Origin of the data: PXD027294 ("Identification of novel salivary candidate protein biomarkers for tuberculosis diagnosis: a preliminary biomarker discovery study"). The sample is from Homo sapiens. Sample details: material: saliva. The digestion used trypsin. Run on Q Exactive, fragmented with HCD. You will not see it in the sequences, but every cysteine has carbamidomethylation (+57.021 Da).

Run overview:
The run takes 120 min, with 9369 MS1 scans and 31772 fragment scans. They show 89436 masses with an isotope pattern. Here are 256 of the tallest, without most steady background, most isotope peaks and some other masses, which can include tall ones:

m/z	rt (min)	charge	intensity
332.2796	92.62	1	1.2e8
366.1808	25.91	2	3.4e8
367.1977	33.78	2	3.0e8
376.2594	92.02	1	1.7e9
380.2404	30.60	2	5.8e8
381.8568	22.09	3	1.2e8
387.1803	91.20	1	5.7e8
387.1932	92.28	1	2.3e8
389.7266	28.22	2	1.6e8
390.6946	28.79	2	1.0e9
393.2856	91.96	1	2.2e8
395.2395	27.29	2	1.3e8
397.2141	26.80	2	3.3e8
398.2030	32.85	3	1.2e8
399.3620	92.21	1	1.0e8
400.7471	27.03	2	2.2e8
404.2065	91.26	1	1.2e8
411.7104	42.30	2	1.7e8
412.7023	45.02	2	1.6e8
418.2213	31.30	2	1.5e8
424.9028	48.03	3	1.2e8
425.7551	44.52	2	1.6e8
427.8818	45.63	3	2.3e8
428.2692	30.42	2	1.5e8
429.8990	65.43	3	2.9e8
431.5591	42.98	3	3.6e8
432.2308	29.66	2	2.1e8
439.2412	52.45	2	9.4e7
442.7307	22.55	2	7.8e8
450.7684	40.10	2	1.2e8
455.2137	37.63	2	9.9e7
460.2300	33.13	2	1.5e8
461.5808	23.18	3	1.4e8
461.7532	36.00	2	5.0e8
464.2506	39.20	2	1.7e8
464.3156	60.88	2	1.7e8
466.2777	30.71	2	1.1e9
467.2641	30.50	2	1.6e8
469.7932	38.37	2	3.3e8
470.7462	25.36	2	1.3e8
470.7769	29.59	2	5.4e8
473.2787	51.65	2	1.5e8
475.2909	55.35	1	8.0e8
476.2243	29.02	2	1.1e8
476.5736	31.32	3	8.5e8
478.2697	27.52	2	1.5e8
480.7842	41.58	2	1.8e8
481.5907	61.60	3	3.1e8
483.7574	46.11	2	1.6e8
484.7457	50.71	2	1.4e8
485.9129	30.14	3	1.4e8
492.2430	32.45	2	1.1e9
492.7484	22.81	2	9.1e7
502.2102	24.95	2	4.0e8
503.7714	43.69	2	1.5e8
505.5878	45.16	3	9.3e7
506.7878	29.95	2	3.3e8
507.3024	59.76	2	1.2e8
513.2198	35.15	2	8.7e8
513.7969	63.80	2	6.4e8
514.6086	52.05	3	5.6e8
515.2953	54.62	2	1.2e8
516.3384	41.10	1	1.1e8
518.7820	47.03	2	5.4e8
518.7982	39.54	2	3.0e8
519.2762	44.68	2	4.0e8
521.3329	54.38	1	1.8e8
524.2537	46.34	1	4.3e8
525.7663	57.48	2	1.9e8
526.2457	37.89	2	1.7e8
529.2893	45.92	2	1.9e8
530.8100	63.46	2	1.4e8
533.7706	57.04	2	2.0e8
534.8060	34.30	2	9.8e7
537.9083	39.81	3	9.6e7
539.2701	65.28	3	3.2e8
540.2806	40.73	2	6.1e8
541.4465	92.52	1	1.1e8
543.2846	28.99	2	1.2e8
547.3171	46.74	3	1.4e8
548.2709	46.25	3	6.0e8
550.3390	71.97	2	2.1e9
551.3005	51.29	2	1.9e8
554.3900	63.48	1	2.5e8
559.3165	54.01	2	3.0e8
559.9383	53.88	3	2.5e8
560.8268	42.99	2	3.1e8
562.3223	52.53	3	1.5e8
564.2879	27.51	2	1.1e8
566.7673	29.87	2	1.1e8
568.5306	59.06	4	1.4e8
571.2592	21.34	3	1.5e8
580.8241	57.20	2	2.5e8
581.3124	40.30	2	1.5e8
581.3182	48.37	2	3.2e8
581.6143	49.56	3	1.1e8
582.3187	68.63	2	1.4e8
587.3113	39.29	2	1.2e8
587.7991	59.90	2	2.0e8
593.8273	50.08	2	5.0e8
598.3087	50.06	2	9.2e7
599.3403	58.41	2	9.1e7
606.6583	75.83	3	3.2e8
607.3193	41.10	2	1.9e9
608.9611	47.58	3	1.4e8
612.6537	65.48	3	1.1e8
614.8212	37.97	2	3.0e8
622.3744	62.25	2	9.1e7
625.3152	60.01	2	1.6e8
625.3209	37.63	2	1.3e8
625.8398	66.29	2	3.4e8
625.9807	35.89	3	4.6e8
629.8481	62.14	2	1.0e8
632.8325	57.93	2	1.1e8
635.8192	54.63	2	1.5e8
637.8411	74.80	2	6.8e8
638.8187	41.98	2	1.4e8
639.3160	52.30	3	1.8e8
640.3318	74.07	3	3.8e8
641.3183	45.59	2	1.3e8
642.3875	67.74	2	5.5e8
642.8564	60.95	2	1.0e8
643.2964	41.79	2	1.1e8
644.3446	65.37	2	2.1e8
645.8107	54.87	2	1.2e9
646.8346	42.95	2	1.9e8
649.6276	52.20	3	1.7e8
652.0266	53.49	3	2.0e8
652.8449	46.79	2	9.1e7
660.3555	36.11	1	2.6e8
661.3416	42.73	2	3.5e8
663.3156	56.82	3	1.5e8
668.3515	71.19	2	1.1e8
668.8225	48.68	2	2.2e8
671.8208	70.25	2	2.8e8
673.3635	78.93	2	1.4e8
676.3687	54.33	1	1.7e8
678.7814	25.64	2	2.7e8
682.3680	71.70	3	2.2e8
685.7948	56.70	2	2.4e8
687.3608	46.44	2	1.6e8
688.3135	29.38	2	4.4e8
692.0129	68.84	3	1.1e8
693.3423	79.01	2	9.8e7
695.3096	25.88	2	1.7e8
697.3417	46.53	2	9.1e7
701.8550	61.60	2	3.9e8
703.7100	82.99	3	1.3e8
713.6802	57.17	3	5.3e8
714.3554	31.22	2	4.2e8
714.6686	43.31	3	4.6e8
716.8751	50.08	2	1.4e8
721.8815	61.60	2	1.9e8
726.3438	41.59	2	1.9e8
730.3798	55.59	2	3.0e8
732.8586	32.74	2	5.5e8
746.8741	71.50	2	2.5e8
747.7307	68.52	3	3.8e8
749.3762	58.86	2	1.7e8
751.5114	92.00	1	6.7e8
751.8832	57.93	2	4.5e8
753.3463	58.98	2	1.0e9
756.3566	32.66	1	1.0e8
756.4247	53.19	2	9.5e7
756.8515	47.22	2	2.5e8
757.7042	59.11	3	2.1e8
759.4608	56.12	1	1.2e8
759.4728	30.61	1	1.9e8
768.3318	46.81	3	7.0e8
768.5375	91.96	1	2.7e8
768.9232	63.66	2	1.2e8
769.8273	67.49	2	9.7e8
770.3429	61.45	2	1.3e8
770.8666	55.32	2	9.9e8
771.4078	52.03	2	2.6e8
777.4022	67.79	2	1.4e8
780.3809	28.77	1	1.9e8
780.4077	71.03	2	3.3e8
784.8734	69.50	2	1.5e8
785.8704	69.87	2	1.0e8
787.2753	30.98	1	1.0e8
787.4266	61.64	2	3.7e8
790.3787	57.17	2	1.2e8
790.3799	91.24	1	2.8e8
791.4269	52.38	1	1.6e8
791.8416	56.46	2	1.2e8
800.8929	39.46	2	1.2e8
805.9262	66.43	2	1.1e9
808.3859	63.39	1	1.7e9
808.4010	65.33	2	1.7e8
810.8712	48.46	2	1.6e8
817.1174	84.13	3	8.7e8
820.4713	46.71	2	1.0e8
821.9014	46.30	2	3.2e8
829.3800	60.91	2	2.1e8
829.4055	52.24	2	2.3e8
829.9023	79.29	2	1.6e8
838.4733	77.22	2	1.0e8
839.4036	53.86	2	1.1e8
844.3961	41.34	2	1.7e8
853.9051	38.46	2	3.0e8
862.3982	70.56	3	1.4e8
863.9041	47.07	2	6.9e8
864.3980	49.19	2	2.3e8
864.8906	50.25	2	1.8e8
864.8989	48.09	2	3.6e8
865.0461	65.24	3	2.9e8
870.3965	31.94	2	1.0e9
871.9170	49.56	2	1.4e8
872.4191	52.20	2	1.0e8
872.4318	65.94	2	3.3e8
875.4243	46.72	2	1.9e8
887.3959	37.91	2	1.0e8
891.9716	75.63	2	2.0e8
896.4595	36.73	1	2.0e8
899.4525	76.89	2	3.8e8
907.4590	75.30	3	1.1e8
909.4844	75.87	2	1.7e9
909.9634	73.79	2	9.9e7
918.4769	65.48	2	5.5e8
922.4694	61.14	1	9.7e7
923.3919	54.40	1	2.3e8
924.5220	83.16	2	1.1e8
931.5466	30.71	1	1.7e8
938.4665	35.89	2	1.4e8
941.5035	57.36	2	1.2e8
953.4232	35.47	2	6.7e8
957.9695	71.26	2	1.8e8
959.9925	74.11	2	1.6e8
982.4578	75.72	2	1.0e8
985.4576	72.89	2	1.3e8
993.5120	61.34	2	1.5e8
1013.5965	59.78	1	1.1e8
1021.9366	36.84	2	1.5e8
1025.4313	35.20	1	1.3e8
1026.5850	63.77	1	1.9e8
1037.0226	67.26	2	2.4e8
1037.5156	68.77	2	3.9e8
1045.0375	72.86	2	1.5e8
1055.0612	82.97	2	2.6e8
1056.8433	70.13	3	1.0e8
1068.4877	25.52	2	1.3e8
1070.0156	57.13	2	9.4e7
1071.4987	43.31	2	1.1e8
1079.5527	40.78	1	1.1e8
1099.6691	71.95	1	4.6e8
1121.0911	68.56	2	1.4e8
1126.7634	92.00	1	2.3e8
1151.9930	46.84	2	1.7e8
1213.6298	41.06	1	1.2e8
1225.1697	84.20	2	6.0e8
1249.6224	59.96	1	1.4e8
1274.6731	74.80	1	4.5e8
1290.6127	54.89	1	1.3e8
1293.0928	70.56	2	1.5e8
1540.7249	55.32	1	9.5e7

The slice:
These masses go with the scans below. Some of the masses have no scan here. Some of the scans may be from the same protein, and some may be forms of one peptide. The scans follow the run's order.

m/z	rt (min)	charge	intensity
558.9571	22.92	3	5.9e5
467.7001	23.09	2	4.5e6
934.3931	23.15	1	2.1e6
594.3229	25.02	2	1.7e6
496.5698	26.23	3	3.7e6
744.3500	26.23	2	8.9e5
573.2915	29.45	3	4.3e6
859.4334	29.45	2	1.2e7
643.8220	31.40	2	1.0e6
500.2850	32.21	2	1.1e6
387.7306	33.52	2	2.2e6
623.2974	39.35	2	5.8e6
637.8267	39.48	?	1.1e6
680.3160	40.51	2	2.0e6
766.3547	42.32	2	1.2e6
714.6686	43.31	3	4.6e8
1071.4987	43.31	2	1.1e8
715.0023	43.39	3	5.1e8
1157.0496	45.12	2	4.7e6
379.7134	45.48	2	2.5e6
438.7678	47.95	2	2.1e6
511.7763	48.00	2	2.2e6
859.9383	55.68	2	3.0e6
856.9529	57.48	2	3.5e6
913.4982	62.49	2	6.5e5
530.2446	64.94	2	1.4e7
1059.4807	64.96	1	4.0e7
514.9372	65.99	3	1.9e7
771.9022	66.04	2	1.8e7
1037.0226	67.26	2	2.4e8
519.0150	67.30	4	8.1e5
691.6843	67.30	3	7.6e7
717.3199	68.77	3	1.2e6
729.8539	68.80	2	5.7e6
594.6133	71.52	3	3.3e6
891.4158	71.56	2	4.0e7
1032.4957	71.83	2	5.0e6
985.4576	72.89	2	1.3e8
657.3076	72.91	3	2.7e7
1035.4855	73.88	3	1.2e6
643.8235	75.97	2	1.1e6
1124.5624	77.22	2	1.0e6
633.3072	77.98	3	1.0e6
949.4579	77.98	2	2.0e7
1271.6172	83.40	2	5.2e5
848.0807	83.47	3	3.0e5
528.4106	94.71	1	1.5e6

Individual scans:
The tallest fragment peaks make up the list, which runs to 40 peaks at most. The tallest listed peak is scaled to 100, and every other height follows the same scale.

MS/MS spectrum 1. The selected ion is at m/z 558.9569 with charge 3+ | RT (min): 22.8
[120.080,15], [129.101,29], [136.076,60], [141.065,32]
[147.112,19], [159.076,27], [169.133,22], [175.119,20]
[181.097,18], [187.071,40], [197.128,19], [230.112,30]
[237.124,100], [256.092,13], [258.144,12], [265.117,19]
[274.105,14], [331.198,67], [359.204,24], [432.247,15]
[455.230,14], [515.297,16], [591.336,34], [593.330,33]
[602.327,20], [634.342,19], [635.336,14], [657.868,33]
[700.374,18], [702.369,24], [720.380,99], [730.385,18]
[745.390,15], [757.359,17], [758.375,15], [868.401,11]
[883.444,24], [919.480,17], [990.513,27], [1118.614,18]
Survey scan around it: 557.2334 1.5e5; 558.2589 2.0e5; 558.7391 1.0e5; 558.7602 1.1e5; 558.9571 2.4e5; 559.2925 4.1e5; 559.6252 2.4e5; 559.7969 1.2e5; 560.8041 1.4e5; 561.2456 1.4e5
Identified fragments: 147.112 y1; 331.198 y3; 432.247 y4; 634.342 y6; 919.480 y9; 990.513 y10; 1118.614 y11; 657.868 y13^2; 187.071 b2; 274.105 b3; 129.101 y1-H2O; 258.144 y5-H2O^2; 256.092 b3-H2O; 159.076 a2
Likeliest peptide: ADSSPVKAGVETTTPSK
Estimated confidence: confident
From: Immunoglobulin lambda constant 2 (IGLC2, P0DOY2) (or a close relative)

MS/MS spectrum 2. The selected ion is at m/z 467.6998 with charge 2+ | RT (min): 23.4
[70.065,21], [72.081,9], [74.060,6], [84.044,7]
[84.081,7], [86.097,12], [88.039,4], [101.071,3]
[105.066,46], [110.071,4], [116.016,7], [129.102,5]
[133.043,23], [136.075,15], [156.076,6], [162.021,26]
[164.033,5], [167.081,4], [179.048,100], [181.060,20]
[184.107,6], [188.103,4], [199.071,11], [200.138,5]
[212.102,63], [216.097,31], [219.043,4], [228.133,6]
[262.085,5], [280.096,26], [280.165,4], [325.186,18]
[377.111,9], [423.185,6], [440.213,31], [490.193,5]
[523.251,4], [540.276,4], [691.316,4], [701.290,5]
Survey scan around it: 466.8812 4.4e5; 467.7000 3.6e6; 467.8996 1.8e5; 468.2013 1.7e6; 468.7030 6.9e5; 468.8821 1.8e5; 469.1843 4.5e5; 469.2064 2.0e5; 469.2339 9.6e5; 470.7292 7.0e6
Identified fragments: 179.048 y1; 280.096 y2; 216.097 b2; 540.276 b5; 262.085 y2-H2O; 377.111 y3-H2O; 490.193 y4-H2O; 701.290 y6-H2O; 199.071 b2-NH3; 523.251 b5-NH3; 188.103 a2; 184.107 internal PN-CO; 200.138 internal NL-CO; 212.102 internal PN; 228.133 internal NL; 325.186 internal PNL; 440.213 internal PNLD; 70.065 P immonium; 74.060 T immonium; 84.044 Q-NH3 immonium; 86.097 L/I immonium; 88.039 D immonium; 101.071 Q immonium; 133.043 C(cam) immonium
Likeliest peptide: SQPNLDTC
Estimated confidence: confident
From: Cystatin-SN (CST1, P01037) (or a close relative)

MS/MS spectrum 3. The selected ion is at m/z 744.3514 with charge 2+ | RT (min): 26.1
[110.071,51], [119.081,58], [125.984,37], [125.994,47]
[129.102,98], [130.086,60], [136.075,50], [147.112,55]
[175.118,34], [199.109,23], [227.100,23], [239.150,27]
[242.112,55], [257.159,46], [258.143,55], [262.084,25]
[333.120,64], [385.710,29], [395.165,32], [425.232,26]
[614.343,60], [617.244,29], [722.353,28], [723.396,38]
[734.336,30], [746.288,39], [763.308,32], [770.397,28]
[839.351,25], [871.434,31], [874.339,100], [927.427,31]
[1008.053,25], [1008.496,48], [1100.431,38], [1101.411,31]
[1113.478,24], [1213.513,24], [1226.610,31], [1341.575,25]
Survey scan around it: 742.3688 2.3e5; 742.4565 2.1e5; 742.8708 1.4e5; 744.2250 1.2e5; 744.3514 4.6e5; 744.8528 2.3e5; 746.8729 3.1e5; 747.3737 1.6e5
Identified fragments: 147.112 y1; 614.343 y5; 871.434 y7; 1008.496 y8; 1226.610 y10; 262.084 b2; 333.120 b3; 617.244 b5; 746.288 b6; 874.339 b7; 1100.431 b9; 1213.513 b10; 1341.575 b11; 129.102 y1-H2O; 130.086 y1-NH3; 257.159 y2-H2O; 258.143 y2-NH3; 227.100 internal PE; 395.165 internal HEQ; 110.071 H immonium
Likeliest peptide: TCAFHEQPELQK
Estimated confidence: confident
From: Cystatin-SN (CST1, P01037) (or a close relative)

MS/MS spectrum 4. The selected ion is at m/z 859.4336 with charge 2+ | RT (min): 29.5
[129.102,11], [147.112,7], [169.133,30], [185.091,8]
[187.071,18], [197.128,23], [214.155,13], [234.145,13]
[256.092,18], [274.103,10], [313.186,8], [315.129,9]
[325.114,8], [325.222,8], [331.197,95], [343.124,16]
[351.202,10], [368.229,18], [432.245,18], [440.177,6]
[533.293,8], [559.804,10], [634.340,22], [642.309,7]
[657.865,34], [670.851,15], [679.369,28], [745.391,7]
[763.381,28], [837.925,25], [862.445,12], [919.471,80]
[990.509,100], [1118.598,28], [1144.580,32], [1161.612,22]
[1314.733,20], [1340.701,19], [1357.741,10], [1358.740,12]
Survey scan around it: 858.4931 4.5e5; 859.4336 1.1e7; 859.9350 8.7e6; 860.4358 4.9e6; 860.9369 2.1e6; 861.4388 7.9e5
Compared with scan 1, this peptide measures about 43.00 Da heavier. Shared peaks include that scan's b2, b3, y1, y3, y4, y6, y9 and y10. Shifted by that mass, divided by the ion's charge: scan 1's y11 to 1161.612, y13^2 to 679.369.
Identified fragments: 147.112 y1; 234.145 y2; 331.197 y3; 432.245 y4; 533.293 y5; 634.340 y6; 763.381 y7; 862.445 y8; 919.471 y9; 990.509 y10; 1161.612 y11; 1357.741 y13; 679.369 y13^2; 187.071 b2; 274.103 b3; 129.102 y1-H2O; 313.186 y3-H2O; 1144.580 y11-NH3; 1340.701 y13-NH3; 670.851 y13-NH3^2; 256.092 b3-H2O; 343.124 b4-H2O; 440.177 b5-H2O; 169.133 internal PV-CO; 185.091 internal SP; 197.128 internal PV; 368.229 internal PVK[+43.0058]; 1358.740 y13 M+1
Likeliest peptide: ADSSPVK[+43.0058]AGVETTTPSK
Estimated confidence: fairly confident
From: Immunoglobulin lambda constant 2 (IGLC2, P0DOY2) (or a close relative)

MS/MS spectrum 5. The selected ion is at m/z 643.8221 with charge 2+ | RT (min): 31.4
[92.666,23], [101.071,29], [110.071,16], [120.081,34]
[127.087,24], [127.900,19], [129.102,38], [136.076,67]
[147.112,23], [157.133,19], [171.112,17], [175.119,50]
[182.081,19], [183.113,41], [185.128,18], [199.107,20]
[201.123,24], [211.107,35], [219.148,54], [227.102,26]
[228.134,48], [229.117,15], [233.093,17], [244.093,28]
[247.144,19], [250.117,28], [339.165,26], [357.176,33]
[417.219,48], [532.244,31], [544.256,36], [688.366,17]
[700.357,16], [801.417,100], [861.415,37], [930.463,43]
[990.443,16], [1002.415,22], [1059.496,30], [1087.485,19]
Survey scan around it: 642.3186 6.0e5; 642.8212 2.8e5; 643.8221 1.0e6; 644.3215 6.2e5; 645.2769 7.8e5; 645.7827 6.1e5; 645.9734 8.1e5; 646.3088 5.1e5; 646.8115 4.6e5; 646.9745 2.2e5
Identified fragments: 175.119 y1; 417.219 y3; 532.244 y4; 801.417 y7; 930.463 y8; 1059.496 y9; 228.134 b2; 357.176 b3; 211.107 b2-NH3; 339.165 b3-H2O; 101.071 Q immonium
Likeliest peptide: LNEEGVLDQNR
Estimated confidence: confident
From: Lactoperoxidase (LPO, P22079)

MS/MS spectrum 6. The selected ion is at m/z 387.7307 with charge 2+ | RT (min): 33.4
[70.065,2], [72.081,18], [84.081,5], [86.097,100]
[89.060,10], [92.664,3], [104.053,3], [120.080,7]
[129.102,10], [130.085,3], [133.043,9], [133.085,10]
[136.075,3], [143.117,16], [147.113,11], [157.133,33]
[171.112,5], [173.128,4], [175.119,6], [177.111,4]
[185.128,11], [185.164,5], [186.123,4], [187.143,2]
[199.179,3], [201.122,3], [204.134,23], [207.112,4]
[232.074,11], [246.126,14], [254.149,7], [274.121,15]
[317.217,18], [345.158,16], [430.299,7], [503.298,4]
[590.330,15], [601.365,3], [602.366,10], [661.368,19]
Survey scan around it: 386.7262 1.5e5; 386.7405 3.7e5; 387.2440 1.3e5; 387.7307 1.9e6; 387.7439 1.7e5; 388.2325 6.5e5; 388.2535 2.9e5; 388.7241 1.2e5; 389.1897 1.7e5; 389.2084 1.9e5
Identified fragments: 147.113 y1; 204.134 y2; 317.217 y3; 430.299 y4; 590.330 y5; 661.368 y6; 185.128 b2; 345.158 b3; 129.102 y1-H2O; 130.085 y1-NH3; 186.123 y2-H2O; 157.133 a2; 143.117 internal LG-CO; 171.112 internal LG; 232.074 internal AC; 246.126 internal CL-CO; 274.121 internal CL; 84.081 K-NH3 immonium; 86.097 L/I immonium; 133.043 C(cam) immonium
Likeliest peptide: LACLLGK
Estimated confidence: confident
From: Lactoperoxidase (LPO, P22079)

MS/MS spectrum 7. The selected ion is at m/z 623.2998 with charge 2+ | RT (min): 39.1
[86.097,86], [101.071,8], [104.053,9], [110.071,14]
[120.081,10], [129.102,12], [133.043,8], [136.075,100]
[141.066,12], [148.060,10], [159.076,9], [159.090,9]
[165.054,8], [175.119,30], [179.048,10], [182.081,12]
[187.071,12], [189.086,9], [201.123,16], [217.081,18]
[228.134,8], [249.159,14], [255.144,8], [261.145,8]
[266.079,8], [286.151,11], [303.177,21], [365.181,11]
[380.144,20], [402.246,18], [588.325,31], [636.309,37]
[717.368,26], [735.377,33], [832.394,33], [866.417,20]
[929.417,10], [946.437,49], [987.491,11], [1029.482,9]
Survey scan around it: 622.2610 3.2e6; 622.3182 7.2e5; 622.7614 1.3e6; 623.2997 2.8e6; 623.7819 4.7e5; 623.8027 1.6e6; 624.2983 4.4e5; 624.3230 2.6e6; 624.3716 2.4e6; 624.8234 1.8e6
Identified fragments: 175.119 y1; 303.177 y2; 402.246 y3; 588.325 y4; 717.368 y5; 832.394 y6; 946.437 y7; 187.071 b2; 286.151 y2-NH3; 929.417 y7-NH3; 159.076 a2; 228.134 internal LN; 86.097 L/I immonium; 101.071 Q immonium; 159.090 W immonium
Likeliest peptide: ADLNDEWVQR
Estimated confidence: confident
From: Cystatin-SN (CST1, P01037) (or a close relative)

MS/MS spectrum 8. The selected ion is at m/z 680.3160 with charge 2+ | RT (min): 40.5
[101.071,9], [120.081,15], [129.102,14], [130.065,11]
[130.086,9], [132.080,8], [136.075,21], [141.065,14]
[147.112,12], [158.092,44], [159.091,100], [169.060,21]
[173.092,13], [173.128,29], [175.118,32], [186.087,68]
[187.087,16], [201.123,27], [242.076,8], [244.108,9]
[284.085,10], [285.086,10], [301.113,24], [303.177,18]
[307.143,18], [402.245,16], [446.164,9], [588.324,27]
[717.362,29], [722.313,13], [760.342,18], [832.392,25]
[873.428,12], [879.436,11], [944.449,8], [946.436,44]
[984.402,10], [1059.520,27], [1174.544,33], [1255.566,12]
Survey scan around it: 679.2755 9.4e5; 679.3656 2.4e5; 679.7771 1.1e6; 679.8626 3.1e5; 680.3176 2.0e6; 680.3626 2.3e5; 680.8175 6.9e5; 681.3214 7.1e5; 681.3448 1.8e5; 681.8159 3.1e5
Relative to scan 7, the neutral mass is about 114.03 Da heavier. Shared peaks include scan 7's y1, y2, y3, y4, y5, y6 and y7.
Identified fragments: 175.118 y1; 303.177 y2; 402.245 y3; 588.324 y4; 717.362 y5; 832.392 y6; 946.436 y7; 1059.520 y8; 1174.544 y9; 186.087 b2; 301.113 b3; 169.060 b2-NH3; 284.085 b3-NH3; 158.092 a2; 101.071 Q immonium; 159.091 W immonium
Likeliest peptide: NADLNDEWVQR
Estimated confidence: confident
From: Cystatin-SN (CST1, P01037)

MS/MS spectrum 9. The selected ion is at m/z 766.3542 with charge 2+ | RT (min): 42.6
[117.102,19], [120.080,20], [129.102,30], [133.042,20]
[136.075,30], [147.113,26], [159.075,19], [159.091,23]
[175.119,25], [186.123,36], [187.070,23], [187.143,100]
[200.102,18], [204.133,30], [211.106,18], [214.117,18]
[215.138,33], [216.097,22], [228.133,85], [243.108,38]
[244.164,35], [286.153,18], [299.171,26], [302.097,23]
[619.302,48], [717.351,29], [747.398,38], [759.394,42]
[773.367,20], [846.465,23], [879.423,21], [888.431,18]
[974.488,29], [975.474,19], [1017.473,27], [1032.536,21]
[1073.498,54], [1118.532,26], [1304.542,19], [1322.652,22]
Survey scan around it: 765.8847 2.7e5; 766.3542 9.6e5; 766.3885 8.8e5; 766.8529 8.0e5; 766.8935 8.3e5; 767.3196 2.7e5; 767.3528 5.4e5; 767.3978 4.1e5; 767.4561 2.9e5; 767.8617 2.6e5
Identified fragments: no ion series assigned
Likeliest peptide: no reliable match

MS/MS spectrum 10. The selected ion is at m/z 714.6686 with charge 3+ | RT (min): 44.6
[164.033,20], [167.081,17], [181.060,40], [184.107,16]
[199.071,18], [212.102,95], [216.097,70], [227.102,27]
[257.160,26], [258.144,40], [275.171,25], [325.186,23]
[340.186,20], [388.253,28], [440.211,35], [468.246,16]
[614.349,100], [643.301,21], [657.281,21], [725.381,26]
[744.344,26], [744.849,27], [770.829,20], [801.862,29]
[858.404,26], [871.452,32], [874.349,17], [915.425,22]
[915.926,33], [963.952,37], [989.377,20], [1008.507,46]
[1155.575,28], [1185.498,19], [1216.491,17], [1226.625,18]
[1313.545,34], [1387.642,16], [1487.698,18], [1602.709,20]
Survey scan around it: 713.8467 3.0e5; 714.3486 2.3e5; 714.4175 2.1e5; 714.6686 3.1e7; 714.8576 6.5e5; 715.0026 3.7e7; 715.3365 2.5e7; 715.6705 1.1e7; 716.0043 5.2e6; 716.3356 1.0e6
Relative to scan 3, this peptide measures about 654.30 Da heavier. Shared peaks include scan 3's y5, y7 and y8.
Identified fragments: 275.171 y2; 388.253 y3; 614.349 y5; 871.452 y7; 1008.507 y8; 1155.575 y9; 1487.698 y12; 744.344 y12^2; 1602.709 y13; 801.862 y13^2; 858.404 y14^2; 915.425 y15^2; 963.952 y16^2; 216.097 b2; 257.160 y2-H2O; 258.144 y2-NH3; 725.381 y6-NH3; 199.071 b2-NH3; 184.107 internal PN-CO; 212.102 internal PN; 227.102 internal PE; 325.186 internal PNL; 340.186 internal PEL; 440.211 internal PNLD; 468.246 internal QPEL; 744.849 y12^2 M+1; 915.926 y15^2 M+1
Likeliest peptide: SQPNLDTCAFHEQPELQK
Estimated confidence: confident
From: Cystatin-SN (CST1, P01037) (or a close relative)

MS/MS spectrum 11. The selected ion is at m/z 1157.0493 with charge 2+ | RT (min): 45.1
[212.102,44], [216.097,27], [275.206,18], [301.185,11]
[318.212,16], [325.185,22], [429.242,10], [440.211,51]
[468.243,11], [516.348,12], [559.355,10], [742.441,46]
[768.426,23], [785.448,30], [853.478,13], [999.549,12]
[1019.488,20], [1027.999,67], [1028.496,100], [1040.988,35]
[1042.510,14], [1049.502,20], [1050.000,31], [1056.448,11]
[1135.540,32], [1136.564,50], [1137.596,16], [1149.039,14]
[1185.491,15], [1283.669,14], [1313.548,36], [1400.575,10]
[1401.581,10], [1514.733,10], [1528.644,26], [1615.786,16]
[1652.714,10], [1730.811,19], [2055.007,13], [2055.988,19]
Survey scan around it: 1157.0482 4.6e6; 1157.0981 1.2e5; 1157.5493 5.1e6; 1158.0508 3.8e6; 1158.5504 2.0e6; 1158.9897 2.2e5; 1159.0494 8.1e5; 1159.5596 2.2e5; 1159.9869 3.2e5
Identified fragments: no ion series assigned
Likeliest peptide: no peptide assigned

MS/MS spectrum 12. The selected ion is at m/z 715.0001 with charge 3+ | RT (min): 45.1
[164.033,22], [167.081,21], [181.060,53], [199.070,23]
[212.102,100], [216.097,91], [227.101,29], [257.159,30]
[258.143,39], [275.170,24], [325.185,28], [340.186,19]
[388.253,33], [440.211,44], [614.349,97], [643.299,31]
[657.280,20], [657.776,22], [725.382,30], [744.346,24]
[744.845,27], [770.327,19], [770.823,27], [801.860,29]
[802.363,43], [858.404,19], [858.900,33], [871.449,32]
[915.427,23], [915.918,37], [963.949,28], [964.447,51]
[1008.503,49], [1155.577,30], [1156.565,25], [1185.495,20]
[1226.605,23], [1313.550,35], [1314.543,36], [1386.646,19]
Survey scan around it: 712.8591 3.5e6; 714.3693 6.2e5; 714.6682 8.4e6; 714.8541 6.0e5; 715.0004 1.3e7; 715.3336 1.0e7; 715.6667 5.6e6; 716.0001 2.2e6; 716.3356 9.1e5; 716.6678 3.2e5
Identified fragments: 275.170 y2; 388.253 y3; 614.349 y5; 871.449 y7; 1008.503 y8; 1155.577 y9; 1226.605 y10; 1386.646 y11; 744.346 y12^2; 801.860 y13^2; 858.404 y14^2; 915.427 y15^2; 963.949 y16^2; 216.097 b2; 257.159 y2-H2O; 258.143 y2-NH3; 725.382 y6-NH3; 199.070 b2-NH3; 212.102 internal PN; 227.101 internal PE; 325.185 internal PNL; 340.186 internal PEL; 440.211 internal PNLD; 744.845 y12^2 M+1; 802.363 y13^2 M+1; 858.900 y14^2 M+1; 964.447 y16^2 M+1
Likeliest peptide: SQPNLDTCAFHEQPELQK isolated at M+1
Estimated confidence: leaning
Other contenders: SQPN[+0.9840]LDTCAFHEQPELQK [doubtful]
The 1 Da shift has two readings: isotope or deamidation.
From: Cystatin-SN (CST1, P01037) (or a close relative)

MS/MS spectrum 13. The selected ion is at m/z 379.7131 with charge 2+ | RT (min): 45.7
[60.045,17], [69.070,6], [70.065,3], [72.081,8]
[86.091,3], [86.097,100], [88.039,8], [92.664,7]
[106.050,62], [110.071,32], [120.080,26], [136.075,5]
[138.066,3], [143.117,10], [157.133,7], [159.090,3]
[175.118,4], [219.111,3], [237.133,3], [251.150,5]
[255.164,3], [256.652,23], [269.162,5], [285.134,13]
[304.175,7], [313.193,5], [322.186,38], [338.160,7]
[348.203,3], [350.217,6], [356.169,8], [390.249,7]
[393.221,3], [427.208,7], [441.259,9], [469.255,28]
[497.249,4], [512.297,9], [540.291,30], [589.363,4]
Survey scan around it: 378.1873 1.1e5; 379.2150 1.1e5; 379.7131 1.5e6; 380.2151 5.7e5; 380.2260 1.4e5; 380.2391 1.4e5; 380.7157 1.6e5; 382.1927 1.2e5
Identified fragments: 106.050 y1; 322.186 b3; 469.255 b4; 540.291 b5; 88.039 y1-H2O; 304.175 b3-H2O; 157.133 a2; 441.259 a4; 512.297 a5; 219.111 internal FA; 251.150 internal LH; 285.134 internal HF; 356.169 internal HFA; 60.045 S immonium; 86.097 L/I immonium; 110.071 H immonium; 120.080 F immonium
Likeliest peptide: ALHFAIS
Estimated confidence: fairly confident
From: Cystatin-SN (CST1, P01037) (or a close relative)

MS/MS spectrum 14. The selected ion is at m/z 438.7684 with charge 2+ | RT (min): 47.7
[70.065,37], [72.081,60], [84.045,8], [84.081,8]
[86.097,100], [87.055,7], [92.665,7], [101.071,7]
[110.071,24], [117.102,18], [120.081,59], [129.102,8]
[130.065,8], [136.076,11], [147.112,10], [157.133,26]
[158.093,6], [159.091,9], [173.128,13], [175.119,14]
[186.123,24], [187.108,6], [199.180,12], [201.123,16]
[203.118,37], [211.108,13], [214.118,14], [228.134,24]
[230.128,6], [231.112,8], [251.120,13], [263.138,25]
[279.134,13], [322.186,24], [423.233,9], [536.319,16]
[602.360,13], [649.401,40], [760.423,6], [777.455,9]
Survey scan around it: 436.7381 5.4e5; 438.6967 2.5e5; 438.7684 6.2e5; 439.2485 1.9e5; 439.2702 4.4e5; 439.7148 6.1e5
Identified fragments: 175.119 y1; 322.186 y2; 423.233 y3; 536.319 y4; 649.401 y5; 777.455 y6; 228.134 b2; 158.093 y1-NH3; 211.108 b2-NH3; 72.081 V immonium; 84.045 Q-NH3 immonium; 86.097 L/I immonium; 101.071 Q immonium; 120.081 F immonium
Likeliest peptide: VQIITFR
Estimated confidence: confident
From: Lactoperoxidase (LPO, P22079)

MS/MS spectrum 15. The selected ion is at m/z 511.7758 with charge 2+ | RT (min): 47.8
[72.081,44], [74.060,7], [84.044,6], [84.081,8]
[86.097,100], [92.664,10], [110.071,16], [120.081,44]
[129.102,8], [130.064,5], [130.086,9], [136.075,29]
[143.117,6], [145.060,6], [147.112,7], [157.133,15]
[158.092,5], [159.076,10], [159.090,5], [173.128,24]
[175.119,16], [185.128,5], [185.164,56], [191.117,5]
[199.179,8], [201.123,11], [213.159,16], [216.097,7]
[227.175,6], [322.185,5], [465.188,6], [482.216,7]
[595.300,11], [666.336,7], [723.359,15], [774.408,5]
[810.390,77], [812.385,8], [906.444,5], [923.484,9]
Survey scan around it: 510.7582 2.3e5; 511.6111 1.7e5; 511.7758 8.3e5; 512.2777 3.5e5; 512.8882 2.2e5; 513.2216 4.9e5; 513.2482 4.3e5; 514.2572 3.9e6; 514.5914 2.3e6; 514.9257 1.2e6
Identified fragments: 175.119 y1; 322.185 y2; 482.216 y3; 595.300 y4; 666.336 y5; 723.359 y6; 810.390 y7; 213.159 b2; 158.092 y1-NH3; 465.188 y3-NH3; 906.444 y8-NH3; 185.164 a2; 145.060 internal SG; 157.133 internal AL-CO; 173.128 internal LS-CO; 185.128 internal AL; 201.123 internal LS; 216.097 internal SGA; 72.081 V immonium; 86.097 L/I immonium; 120.081 F immonium
Likeliest peptide: VLSGALCFR
Estimated confidence: confident
From: Interleukin-36 receptor antagonist protein (IL36RN, Q9UBH0)

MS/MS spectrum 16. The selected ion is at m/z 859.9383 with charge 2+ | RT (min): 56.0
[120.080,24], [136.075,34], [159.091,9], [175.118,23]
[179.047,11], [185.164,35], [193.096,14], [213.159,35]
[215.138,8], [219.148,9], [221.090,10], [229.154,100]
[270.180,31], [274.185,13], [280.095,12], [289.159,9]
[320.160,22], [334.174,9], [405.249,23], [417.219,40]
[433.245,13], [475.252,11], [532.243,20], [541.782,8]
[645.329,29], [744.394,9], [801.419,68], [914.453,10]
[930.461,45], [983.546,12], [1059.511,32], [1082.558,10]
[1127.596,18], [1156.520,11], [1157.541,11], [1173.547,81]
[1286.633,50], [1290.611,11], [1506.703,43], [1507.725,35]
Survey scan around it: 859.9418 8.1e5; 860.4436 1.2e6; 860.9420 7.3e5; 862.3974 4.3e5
Compared with scan 5, this peptide measures about 432.23 Da heavier. The peaks in common include scan 5's y1, y3, y4, y7, y8 and y9.
Identified fragments: 175.118 y1; 289.159 y2; 417.219 y3; 532.243 y4; 645.329 y5; 744.394 y6; 801.419 y7; 930.461 y8; 1059.511 y9; 1173.547 y10; 1286.633 y11; 1506.703 y13; 213.159 b2; 270.180 b3; 433.245 b4; 1156.520 y10-NH3; 185.164 a2; 405.249 a4; 193.096 internal GY-CO; 221.090 internal GY; 320.160 internal VGY; 334.174 internal GYL; 136.075 Y immonium
Likeliest peptide: IVGYLNEEGVLDQNR
Estimated confidence: confident
From: Lactoperoxidase (LPO, P22079)

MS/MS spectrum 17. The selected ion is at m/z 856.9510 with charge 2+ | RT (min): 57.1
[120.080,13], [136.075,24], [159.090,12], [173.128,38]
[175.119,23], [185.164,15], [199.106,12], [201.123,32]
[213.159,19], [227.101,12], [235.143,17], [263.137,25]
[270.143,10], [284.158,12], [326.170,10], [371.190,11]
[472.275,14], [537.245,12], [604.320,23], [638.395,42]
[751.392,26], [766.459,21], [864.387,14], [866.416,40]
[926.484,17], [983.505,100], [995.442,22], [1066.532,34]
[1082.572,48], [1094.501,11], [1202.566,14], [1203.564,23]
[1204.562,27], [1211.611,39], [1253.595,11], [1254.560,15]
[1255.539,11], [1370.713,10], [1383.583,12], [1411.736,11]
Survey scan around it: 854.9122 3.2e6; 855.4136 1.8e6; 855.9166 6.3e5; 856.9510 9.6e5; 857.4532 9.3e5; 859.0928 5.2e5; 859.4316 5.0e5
Identified fragments: 175.119 y1; 638.395 y6; 766.459 y8; 926.484 y9; 983.505 y10; 1082.572 y11; 1211.611 y12; 1411.736 y14; 284.158 b3-H2O; 371.190 b4-H2O
Likeliest peptide: TSLSLEVGCGAPAPVVR
Estimated confidence: confident
From: Lactoperoxidase (LPO, P22079)

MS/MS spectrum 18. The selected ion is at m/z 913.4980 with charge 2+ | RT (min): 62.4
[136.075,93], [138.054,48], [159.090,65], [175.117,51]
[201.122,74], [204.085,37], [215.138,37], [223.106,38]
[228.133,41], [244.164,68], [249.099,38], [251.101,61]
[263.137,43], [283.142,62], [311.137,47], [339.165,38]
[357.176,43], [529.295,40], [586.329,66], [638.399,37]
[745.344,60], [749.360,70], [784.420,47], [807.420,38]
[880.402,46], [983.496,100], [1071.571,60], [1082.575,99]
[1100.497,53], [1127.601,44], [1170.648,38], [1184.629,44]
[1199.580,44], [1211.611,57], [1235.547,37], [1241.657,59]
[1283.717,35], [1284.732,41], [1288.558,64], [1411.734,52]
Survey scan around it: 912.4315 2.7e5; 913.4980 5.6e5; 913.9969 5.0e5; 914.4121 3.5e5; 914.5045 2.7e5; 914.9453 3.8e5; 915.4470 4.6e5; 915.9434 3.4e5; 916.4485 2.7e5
Relative to scan 17, this peptide measures about 113.09 Da heavier. Shared peaks include that scan's y1, y6, y10, y11, y12 and y14.
Identified fragments: 175.117 y1; 638.399 y6; 983.496 y10; 1082.575 y11; 1211.611 y12; 1411.734 y14; 215.138 b2
Likeliest peptide: LTSLSLEVGCGAPAPVVR
Estimated confidence: fairly confident
From: Lactoperoxidase (LPO, P22079)

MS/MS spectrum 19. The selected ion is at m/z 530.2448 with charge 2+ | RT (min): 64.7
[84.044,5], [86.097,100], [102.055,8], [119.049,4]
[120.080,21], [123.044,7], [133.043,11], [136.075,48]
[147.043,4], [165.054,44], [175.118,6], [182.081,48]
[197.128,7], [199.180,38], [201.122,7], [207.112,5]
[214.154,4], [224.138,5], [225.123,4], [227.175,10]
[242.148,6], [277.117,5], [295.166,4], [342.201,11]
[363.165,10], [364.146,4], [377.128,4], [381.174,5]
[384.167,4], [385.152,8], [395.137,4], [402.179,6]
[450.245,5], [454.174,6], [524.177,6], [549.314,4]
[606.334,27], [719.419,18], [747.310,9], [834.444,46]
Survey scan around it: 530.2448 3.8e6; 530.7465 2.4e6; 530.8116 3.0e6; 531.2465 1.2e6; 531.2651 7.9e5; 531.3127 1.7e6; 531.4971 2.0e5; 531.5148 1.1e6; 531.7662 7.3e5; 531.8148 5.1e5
Identified fragments: 182.081 y1; 295.166 y2; 242.148 b2; 402.179 b3; 224.138 b2-H2O; 225.123 b2-NH3; 384.167 b3-H2O; 385.152 b3-NH3; 747.310 b6-H2O; 214.154 a2; 277.117 internal FE; 377.128 internal CSF-H2O; 395.137 internal CSF; 524.177 internal CSFE; 84.044 E-H2O immonium; 86.097 L/I immonium; 102.055 E immonium; 120.080 F immonium; 133.043 C(cam) immonium; 136.075 Y immonium
Likeliest peptide: QLCSFEIY
Estimated confidence: fairly confident
From: Cystatin-SN (CST1, P01037) (or a close relative)

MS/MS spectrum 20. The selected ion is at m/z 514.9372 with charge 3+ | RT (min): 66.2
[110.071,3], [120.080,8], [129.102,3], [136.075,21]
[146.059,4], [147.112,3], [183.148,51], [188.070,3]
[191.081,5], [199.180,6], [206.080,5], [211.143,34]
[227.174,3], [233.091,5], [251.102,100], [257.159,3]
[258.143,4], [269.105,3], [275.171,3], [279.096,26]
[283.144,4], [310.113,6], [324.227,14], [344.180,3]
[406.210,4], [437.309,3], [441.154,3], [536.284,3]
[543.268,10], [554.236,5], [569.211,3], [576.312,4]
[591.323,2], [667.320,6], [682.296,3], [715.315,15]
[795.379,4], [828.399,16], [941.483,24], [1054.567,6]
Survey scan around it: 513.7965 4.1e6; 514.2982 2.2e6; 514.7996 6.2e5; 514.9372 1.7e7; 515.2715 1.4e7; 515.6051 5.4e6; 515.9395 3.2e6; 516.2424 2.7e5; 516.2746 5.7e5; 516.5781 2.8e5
Identified fragments: 147.112 y1; 275.171 y2; 406.210 y3; 543.268 y4; 715.315 y6; 828.399 y7; 941.483 y8; 1054.567 y9; 576.312 y10^2; 279.096 b2; 129.102 y1-H2O; 257.159 y2-H2O; 258.143 y2-NH3; 251.102 a2; 183.148 internal LP-CO; 199.180 internal IL-CO; 211.143 internal LP; 227.174 internal IL; 269.105 internal HM; 310.113 internal GDH; 324.227 internal LPI; 437.309 internal LPIL; 441.154 internal GDHM; 110.071 H immonium; 136.075 Y immonium
Likeliest peptide: DYLPILLGDHMQK
Estimated confidence: confident
From: Lactoperoxidase (LPO, P22079)

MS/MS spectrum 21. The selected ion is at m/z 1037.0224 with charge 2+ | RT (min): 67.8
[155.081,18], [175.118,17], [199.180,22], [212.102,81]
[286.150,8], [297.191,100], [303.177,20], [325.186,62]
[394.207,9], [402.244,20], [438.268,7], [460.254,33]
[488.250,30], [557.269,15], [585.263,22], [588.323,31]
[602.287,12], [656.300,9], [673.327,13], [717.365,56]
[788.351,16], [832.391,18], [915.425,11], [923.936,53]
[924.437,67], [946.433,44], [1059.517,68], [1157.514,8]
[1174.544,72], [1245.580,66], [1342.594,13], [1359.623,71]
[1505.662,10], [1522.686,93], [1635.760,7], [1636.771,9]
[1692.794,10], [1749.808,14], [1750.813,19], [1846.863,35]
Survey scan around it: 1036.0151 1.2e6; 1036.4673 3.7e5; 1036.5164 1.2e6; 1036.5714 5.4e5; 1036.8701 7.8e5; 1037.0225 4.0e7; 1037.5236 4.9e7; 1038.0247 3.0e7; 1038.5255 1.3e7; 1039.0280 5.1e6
Compared with scan 8, this peptide measures about 713.41 Da heavier. Shared peaks include scan 8's y2, y3, y4, y5, y6, y7, y8 and y9.
Identified fragments: 175.118 y1; 303.177 y2; 402.244 y3; 588.323 y4; 717.365 y5; 832.391 y6; 946.433 y7; 1059.517 y8; 1174.544 y9; 1245.580 y10; 1359.623 y11; 1522.686 y12; 1635.760 y13; 1692.794 y14; 1749.808 y15; 1846.863 y16; 923.936 y16^2; 438.268 b5; 286.150 y2-NH3; 1157.514 y9-NH3; 1342.594 y11-NH3; 1505.662 y12-NH3; 915.425 y16-NH3^2; 199.180 a2; 155.081 internal PG; 212.102 internal PGG; 325.186 internal IPGG; 488.250 internal PGGIY; 602.287 internal PGGIYN; 924.437 y16^2 M+1; 1636.771 y13 M+1; 1750.813 y15 M+1
Likeliest peptide: IIPGGIYNADLNDEWVQR
Estimated confidence: confident
From: Cystatin-SN (CST1, P01037)

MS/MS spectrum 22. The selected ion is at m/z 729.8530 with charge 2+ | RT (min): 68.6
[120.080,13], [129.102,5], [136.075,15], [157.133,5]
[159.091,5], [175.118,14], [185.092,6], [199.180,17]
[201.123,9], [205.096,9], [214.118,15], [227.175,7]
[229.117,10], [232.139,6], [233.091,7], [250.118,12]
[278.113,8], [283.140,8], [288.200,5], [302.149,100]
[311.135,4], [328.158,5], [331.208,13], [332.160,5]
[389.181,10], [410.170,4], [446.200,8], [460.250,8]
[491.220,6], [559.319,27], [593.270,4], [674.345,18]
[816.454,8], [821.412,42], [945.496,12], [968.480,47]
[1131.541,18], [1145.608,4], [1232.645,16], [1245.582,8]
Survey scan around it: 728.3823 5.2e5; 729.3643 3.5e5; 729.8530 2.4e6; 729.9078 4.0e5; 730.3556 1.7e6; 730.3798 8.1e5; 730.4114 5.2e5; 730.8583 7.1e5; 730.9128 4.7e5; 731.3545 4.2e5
Identified fragments: 175.118 y1; 232.139 y2; 331.208 y3; 460.250 y4; 559.319 y5; 674.345 y6; 821.412 y7; 968.480 y8; 1131.541 y9; 1245.582 y10; 214.118 b3; 328.158 b4; 491.220 b5; 311.135 b4-NH3; 201.123 internal VE-CO; 229.117 internal VE; 250.118 internal NY-CO; 278.113 internal NY; 410.170 internal FFD; 120.080 F immonium; 136.075 Y immonium
Likeliest peptide: GGVNYFFDVEVGR
Estimated confidence: confident
From: Cystatin-SN (CST1, P01037) (or a close relative)

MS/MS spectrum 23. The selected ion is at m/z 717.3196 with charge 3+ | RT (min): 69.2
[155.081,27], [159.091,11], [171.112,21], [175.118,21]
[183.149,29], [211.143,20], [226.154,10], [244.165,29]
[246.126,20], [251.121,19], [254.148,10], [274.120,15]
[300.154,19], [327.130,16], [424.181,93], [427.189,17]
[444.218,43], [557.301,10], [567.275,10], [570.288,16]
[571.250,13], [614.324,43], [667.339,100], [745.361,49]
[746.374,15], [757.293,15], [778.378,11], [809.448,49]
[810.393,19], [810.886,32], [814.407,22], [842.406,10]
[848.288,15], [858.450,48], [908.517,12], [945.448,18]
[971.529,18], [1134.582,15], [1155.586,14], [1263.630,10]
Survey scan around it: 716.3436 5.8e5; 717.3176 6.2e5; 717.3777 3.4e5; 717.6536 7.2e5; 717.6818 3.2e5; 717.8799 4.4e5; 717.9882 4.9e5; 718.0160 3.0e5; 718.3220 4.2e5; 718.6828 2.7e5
Identified fragments: 244.165 y2; 570.288 y5; 667.339 y6; 814.407 y7; 945.448 y8; 1155.586 y10; 274.120 b2; 226.154 y2-H2O; 246.126 a2; 327.130 internal PND; 424.181 internal PPND
Likeliest peptide: CIQGDNCFPIMFPPNDPK
Estimated confidence: fairly confident
From: Lactoperoxidase (LPO, P22079)

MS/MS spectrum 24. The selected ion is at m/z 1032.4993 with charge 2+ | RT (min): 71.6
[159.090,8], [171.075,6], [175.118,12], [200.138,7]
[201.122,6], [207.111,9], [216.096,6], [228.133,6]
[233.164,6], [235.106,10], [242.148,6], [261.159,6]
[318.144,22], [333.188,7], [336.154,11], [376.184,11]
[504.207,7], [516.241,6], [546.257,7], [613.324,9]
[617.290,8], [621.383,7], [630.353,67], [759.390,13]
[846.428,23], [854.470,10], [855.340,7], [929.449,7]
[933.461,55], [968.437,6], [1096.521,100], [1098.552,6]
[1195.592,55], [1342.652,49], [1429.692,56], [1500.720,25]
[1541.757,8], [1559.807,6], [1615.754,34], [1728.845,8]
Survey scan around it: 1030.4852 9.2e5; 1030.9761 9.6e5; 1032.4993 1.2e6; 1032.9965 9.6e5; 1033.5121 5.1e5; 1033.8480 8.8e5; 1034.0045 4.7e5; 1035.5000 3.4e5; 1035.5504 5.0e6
Identified fragments: 175.118 y1; 333.188 y3; 630.353 y6; 759.390 y7; 846.428 y8; 933.461 y9; 1096.521 y10; 1195.592 y11; 1342.652 y12; 1429.692 y13; 1500.720 y14; 1615.754 y15; 1728.845 y16; 336.154 b3; 613.324 y6-NH3; 929.449 y17-H2O^2; 171.075 b2-H2O; 318.144 b3-H2O; 546.257 b5-H2O; 617.290 b6-H2O; 201.122 internal SL; 207.111 internal SF-CO; 233.164 internal FL-CO; 235.106 internal SF; 261.159 internal FL; 376.184 internal FLD
Likeliest peptide: TSFLDASFVYSSEPSLASR
Estimated confidence: confident
From: Lactoperoxidase (LPO, P22079)

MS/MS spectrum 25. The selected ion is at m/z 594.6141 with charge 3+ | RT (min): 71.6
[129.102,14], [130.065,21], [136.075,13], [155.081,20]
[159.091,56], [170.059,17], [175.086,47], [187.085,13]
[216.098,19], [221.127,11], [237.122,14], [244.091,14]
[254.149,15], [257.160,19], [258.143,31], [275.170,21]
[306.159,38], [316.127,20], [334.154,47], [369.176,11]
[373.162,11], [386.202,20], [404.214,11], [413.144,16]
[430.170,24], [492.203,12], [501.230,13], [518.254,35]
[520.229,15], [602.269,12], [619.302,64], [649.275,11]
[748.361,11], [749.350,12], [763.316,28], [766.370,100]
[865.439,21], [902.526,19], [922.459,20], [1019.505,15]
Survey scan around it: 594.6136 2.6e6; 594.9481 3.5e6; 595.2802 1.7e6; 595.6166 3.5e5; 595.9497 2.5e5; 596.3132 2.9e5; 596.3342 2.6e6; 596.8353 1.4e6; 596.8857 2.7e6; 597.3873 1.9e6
Identified fragments: 275.170 y2; 404.214 y3; 518.254 y4; 619.302 y5; 766.370 y6; 865.439 y7; 922.459 y8; 1019.505 y9; 334.154 b2; 520.229 b3; 649.275 b4; 763.316 b5; 129.102 y1-H2O; 257.160 y2-H2O; 258.143 y2-NH3; 386.202 y3-H2O; 501.230 y4-NH3; 748.361 y6-H2O; 749.350 y6-NH3; 306.159 a2; 155.081 internal PG; 216.098 internal TN; 244.091 internal EN; 254.149 internal PGV; 316.127 internal WE; 373.162 internal WW; 430.170 internal WEN; 492.203 internal FTNE; 159.091 W immonium
Likeliest peptide: FWWENPGVFTNEQK
Estimated confidence: confident
From: Lactoperoxidase (LPO, P22079)

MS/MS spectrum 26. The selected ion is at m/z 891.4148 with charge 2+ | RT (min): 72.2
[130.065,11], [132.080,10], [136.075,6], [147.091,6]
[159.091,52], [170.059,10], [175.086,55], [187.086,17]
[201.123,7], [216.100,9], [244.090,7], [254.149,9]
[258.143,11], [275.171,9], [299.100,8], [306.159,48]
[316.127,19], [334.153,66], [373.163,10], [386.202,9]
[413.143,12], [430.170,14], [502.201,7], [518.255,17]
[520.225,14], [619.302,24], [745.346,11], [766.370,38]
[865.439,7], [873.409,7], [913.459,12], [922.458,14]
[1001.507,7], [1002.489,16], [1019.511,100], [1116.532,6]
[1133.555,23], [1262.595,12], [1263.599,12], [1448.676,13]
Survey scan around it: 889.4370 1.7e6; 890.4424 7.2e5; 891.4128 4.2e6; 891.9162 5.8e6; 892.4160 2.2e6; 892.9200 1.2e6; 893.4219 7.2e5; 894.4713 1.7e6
Same neutral mass as scan 25, in a different charge state. Recurring here: scan 25's b2, y2, y4, y5, y6, y7, y8 and y9.
Identified fragments: 275.171 y2; 518.255 y4; 619.302 y5; 766.370 y6; 865.439 y7; 922.458 y8; 1019.511 y9; 1133.555 y10; 1262.595 y11; 1448.676 y12; 334.153 b2; 258.143 y2-NH3; 386.202 y3-H2O; 1001.507 y9-H2O; 1002.489 y9-NH3; 1116.532 y10-NH3; 306.159 a2; 244.090 internal EN; 254.149 internal PGV; 316.127 internal WE; 373.163 internal WW; 430.170 internal WEN; 159.091 W immonium; 1263.599 y11 M+1
Likeliest peptide: FWWENPGVFTNEQK
Estimated confidence: confident
From: Lactoperoxidase (LPO, P22079)

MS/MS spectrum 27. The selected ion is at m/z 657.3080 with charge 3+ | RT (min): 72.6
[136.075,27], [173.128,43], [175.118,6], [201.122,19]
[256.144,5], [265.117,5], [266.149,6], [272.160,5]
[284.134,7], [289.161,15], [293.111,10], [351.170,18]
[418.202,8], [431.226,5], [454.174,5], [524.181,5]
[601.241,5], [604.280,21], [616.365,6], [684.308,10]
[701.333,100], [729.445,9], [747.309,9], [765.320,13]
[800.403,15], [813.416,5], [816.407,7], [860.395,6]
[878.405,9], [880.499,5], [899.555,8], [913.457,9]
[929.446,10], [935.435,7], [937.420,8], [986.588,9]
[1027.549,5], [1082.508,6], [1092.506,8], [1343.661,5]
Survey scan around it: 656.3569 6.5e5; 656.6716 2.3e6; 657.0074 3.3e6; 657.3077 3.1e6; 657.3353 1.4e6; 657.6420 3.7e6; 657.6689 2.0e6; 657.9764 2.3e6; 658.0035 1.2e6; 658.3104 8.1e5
Identified fragments: 175.118 y1; 289.161 y2; 418.202 y3; 604.280 y4; 701.333 y5; 351.170 y5^2; 800.403 y6; 929.446 y7; 1092.506 y8; 765.320 b6; 878.405 b7; 684.308 y5-NH3; 747.309 b6-H2O; 860.395 b7-H2O; 265.117 internal YE-CO; 293.111 internal YE; 524.181 internal CSFE; 136.075 Y immonium
Likeliest peptide: QLCSFEIYEVPWENR
Estimated confidence: confident
From: Cystatin-SN (CST1, P01037)

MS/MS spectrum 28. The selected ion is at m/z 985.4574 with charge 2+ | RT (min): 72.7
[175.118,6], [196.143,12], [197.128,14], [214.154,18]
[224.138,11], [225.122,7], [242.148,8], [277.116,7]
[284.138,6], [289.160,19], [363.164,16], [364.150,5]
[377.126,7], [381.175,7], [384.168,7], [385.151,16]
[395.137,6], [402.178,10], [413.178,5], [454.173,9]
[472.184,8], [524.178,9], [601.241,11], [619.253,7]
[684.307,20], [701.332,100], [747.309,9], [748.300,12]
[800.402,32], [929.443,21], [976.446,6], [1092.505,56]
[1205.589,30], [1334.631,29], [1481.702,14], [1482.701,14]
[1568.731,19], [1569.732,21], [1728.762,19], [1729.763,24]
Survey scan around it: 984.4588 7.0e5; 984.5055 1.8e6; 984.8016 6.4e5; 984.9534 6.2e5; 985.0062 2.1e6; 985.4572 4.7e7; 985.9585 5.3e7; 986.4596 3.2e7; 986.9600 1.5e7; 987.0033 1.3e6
The same neutral mass as scan 27, in a different charge state and at about the same time. Recurring here: scan 27's y1, y2, y5, y6, y7 and y8.
Identified fragments: 175.118 y1; 289.160 y2; 701.332 y5; 800.402 y6; 929.443 y7; 1092.505 y8; 1205.589 y9; 1334.631 y10; 1481.702 y11; 1568.731 y12; 1728.762 y13; 242.148 b2; 402.178 b3; 684.307 y5-NH3; 224.138 b2-H2O; 225.122 b2-NH3; 384.168 b3-H2O; 385.151 b3-NH3; 472.184 b4-NH3; 619.253 b5-NH3; 747.309 b6-H2O; 748.300 b6-NH3; 214.154 a2; 976.446 p-H2O^2; 197.128 internal VP; 277.116 internal FE; 284.138 internal PW; 364.150 internal SFE; 377.126 internal CSF-H2O; 395.137 internal CSF; 413.178 internal PWE; 524.178 internal CSFE; 1482.701 y11 M+1; 1569.732 y12 M+1; 1729.763 y13 M+1
Likeliest peptide: QLCSFEIYEVPWENR
Estimated confidence: confident
From: Cystatin-SN (CST1, P01037)

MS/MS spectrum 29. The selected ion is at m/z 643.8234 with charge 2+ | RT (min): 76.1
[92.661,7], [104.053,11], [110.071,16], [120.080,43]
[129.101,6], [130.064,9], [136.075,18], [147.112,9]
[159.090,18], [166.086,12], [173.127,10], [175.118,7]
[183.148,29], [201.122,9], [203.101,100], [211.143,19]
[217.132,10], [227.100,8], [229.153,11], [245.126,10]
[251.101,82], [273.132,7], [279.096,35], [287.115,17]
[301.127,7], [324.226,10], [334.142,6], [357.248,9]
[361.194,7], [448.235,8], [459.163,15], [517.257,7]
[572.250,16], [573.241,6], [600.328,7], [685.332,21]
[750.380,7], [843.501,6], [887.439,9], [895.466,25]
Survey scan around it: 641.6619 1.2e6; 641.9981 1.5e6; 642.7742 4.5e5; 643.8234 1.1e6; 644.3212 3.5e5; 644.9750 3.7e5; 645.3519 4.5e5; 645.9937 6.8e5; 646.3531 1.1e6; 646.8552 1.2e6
Compared with scan 20, the neutral mass is about 256.16 Da lighter. Shared peaks include scan 20's b2. Shifted by that mass, divided by the ion's charge: scan 20's y4 to 287.115 (y2 here), y6 to 459.163 (y4 here), y7 to 572.250 (y5 here), y8 to 685.332 (y6 here), y10^2 to 448.235 (y8^2 here).
Identified fragments: 287.115 y2; 459.163 y4; 572.250 y5; 685.332 y6; 895.466 y8; 448.235 y8^2; 279.096 b2; 251.101 a2; 324.226 internal LPI; 104.053 M immonium; 110.071 H immonium; 136.075 Y immonium
Likeliest peptide: DYLPILLGDHM
Estimated confidence: confident
From: Lactoperoxidase (LPO, P22079)

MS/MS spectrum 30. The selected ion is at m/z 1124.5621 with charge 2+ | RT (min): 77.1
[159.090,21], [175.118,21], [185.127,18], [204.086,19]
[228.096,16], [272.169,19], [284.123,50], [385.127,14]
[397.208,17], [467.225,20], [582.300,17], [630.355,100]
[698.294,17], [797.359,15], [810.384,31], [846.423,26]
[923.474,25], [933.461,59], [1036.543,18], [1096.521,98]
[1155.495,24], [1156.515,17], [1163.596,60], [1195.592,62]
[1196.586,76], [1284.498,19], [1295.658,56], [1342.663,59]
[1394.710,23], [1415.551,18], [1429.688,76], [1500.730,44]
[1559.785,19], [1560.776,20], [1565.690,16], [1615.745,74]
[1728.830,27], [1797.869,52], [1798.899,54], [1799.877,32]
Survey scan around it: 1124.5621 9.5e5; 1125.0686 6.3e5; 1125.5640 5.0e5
Relative to scan 24, the neutral mass is about 184.13 Da heavier. The peaks in common include that scan's y9, y10, y11, y12, y13, y14, y15 and y16.
Identified fragments: 175.118 y1; 630.355 y6; 846.423 y8; 933.461 y9; 1096.521 y10; 1195.592 y11; 1342.663 y12; 1429.688 y13; 1500.730 y14; 1615.745 y15; 1728.830 y16; 185.127 b2; 1196.586 y11 M+1
Likeliest peptide: ALTSFLDASFVYSSEPSLASR
Estimated confidence: confident
From: Lactoperoxidase (LPO, P22079)

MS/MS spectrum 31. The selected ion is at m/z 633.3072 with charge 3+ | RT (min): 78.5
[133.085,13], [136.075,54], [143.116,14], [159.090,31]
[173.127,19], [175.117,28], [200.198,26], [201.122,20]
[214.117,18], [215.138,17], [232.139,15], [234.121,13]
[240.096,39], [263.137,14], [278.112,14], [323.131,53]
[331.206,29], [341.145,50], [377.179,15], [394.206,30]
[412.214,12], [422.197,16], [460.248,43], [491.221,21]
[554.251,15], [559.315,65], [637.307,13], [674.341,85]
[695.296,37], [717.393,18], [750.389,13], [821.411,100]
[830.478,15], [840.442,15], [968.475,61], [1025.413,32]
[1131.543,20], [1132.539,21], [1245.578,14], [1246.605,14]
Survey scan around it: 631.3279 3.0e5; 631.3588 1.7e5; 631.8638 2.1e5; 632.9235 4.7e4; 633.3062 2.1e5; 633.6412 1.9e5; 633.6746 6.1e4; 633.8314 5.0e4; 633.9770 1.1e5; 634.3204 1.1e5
Compared with scan 22, this peptide measures about 439.21 Da heavier. Shared peaks include scan 22's y3, y4, y5, y6, y7, y8, y9 and y10.
Identified fragments: 175.117 y1; 232.139 y2; 331.206 y3; 460.248 y4; 559.315 y5; 674.341 y6; 821.411 y7; 968.475 y8; 1131.543 y9; 1245.578 y10; 240.096 b2; 341.145 b3; 554.251 b6; 323.131 b3-H2O; 422.197 b4-H2O; 173.127 internal TV-CO; 201.122 internal TV; 214.117 internal VN; 278.112 internal NY; 377.179 internal VNY; 136.075 Y immonium; 1132.539 y9 M+1
Likeliest peptide: [-17.0265]-QQTVGGVNYFFDVEVGR
Estimated confidence: confident
From: Cystatin-SN (CST1, P01037)

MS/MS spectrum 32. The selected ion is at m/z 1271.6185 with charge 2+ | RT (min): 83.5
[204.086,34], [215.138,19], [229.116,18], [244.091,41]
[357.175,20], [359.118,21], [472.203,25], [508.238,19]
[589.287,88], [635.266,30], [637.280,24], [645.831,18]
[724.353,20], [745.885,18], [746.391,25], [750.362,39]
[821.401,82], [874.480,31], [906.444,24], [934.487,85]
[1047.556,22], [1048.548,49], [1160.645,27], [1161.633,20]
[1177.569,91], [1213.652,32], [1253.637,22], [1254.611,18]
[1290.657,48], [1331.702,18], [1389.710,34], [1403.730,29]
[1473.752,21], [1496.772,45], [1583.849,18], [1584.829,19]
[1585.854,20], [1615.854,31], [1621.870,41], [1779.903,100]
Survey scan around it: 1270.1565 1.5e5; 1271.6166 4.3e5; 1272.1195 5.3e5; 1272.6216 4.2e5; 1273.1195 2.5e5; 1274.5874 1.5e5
Identified fragments: 874.480 y7; 1213.652 y10; 1496.772 y13; 1779.903 y15; 229.116 b2; 472.203 b4; 635.266 b5; 359.118 internal DEN
Likeliest peptide: LDENYQPWGPEPELPLHTLFF
Estimated confidence: fairly confident
From: Lactoperoxidase (LPO, P22079)

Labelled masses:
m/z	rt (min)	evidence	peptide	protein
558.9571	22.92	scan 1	ADSSPVKAGVETTTPSK	IGLC2 (or a close relative)
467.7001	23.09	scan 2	SQPNLDTC	CST1 (or a close relative)
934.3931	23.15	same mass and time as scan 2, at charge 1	SQPNLDTC	CST1 (or a close relative)
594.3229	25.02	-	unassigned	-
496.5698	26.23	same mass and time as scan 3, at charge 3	TCAFHEQPELQK	CST1 (or a close relative)
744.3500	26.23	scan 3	TCAFHEQPELQK	CST1 (or a close relative)
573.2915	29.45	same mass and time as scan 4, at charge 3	ADSSPVK[+43.0058]AGVETTTPSK	IGLC2 (or a close relative)
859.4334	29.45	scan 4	ADSSPVK[+43.0058]AGVETTTPSK	IGLC2 (or a close relative)
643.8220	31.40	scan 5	LNEEGVLDQNR	LPO
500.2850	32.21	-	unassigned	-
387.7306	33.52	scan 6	LACLLGK	LPO
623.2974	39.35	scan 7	ADLNDEWVQR	CST1 (or a close relative)
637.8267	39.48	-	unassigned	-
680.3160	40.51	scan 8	NADLNDEWVQR	CST1
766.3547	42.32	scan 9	unassigned	-
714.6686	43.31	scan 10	SQPNLDTCAFHEQPELQK	CST1 (or a close relative)
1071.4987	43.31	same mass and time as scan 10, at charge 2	SQPNLDTCAFHEQPELQK	CST1 (or a close relative)
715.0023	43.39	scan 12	SQPNLDTCAFHEQPELQK isolated at M+1 (uncertain)	CST1 (or a close relative)
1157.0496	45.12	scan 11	unassigned	-
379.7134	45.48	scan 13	ALHFAIS	CST1 (or a close relative)
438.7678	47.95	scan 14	VQIITFR	LPO
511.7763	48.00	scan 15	VLSGALCFR	IL36RN
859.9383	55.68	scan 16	IVGYLNEEGVLDQNR	LPO
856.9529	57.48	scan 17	TSLSLEVGCGAPAPVVR	LPO
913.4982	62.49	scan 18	LTSLSLEVGCGAPAPVVR	LPO
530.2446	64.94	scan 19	QLCSFEIY	CST1 (or a close relative)
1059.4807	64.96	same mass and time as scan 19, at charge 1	QLCSFEIY	CST1 (or a close relative)
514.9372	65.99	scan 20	DYLPILLGDHMQK	LPO
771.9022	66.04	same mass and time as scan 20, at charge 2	DYLPILLGDHMQK	LPO
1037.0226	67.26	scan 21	IIPGGIYNADLNDEWVQR	CST1
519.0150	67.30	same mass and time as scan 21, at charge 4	IIPGGIYNADLNDEWVQR	CST1
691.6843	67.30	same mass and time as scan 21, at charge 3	IIPGGIYNADLNDEWVQR	CST1
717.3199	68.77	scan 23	CIQGDNCFPIMFPPNDPK	LPO
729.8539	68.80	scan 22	GGVNYFFDVEVGR	CST1 (or a close relative)
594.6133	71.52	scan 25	FWWENPGVFTNEQK	LPO
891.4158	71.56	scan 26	FWWENPGVFTNEQK	LPO
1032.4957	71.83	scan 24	TSFLDASFVYSSEPSLASR	LPO
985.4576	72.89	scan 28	QLCSFEIYEVPWENR	CST1
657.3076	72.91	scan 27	QLCSFEIYEVPWENR	CST1
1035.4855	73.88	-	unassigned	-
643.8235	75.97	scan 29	DYLPILLGDHM	LPO
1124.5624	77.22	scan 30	ALTSFLDASFVYSSEPSLASR	LPO
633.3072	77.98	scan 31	[-17.0265]-QQTVGGVNYFFDVEVGR	CST1
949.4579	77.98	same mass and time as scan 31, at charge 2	[-17.0265]-QQTVGGVNYFFDVEVGR	CST1
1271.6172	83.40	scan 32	LDENYQPWGPEPELPLHTLFF	LPO
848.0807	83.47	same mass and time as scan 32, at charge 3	LDENYQPWGPEPELPLHTLFF	LPO
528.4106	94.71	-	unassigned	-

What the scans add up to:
- Scans 2, 3, 7, 8, 10, 12, 13, 19, 21, 22, 27, 28 and 31: 11 peptides of Cystatin-SN (CST1, P01037). These scans cover residues 29-53, 75-91, 97-114 and 116-130 of its 141 residues. 7 of the peptides could also come from a close relative.
- Scans 5, 6, 14, 16, 17, 18, 20, 23, 24, 25, 26, 29, 30 and 32: 13 peptides of Lactoperoxidase (LPO, P22079). These scans cover residues 114-131, 199-213, 250-267, 299-319, 421-440, 478-498, 628-634 and 645-658 of its 712 residues.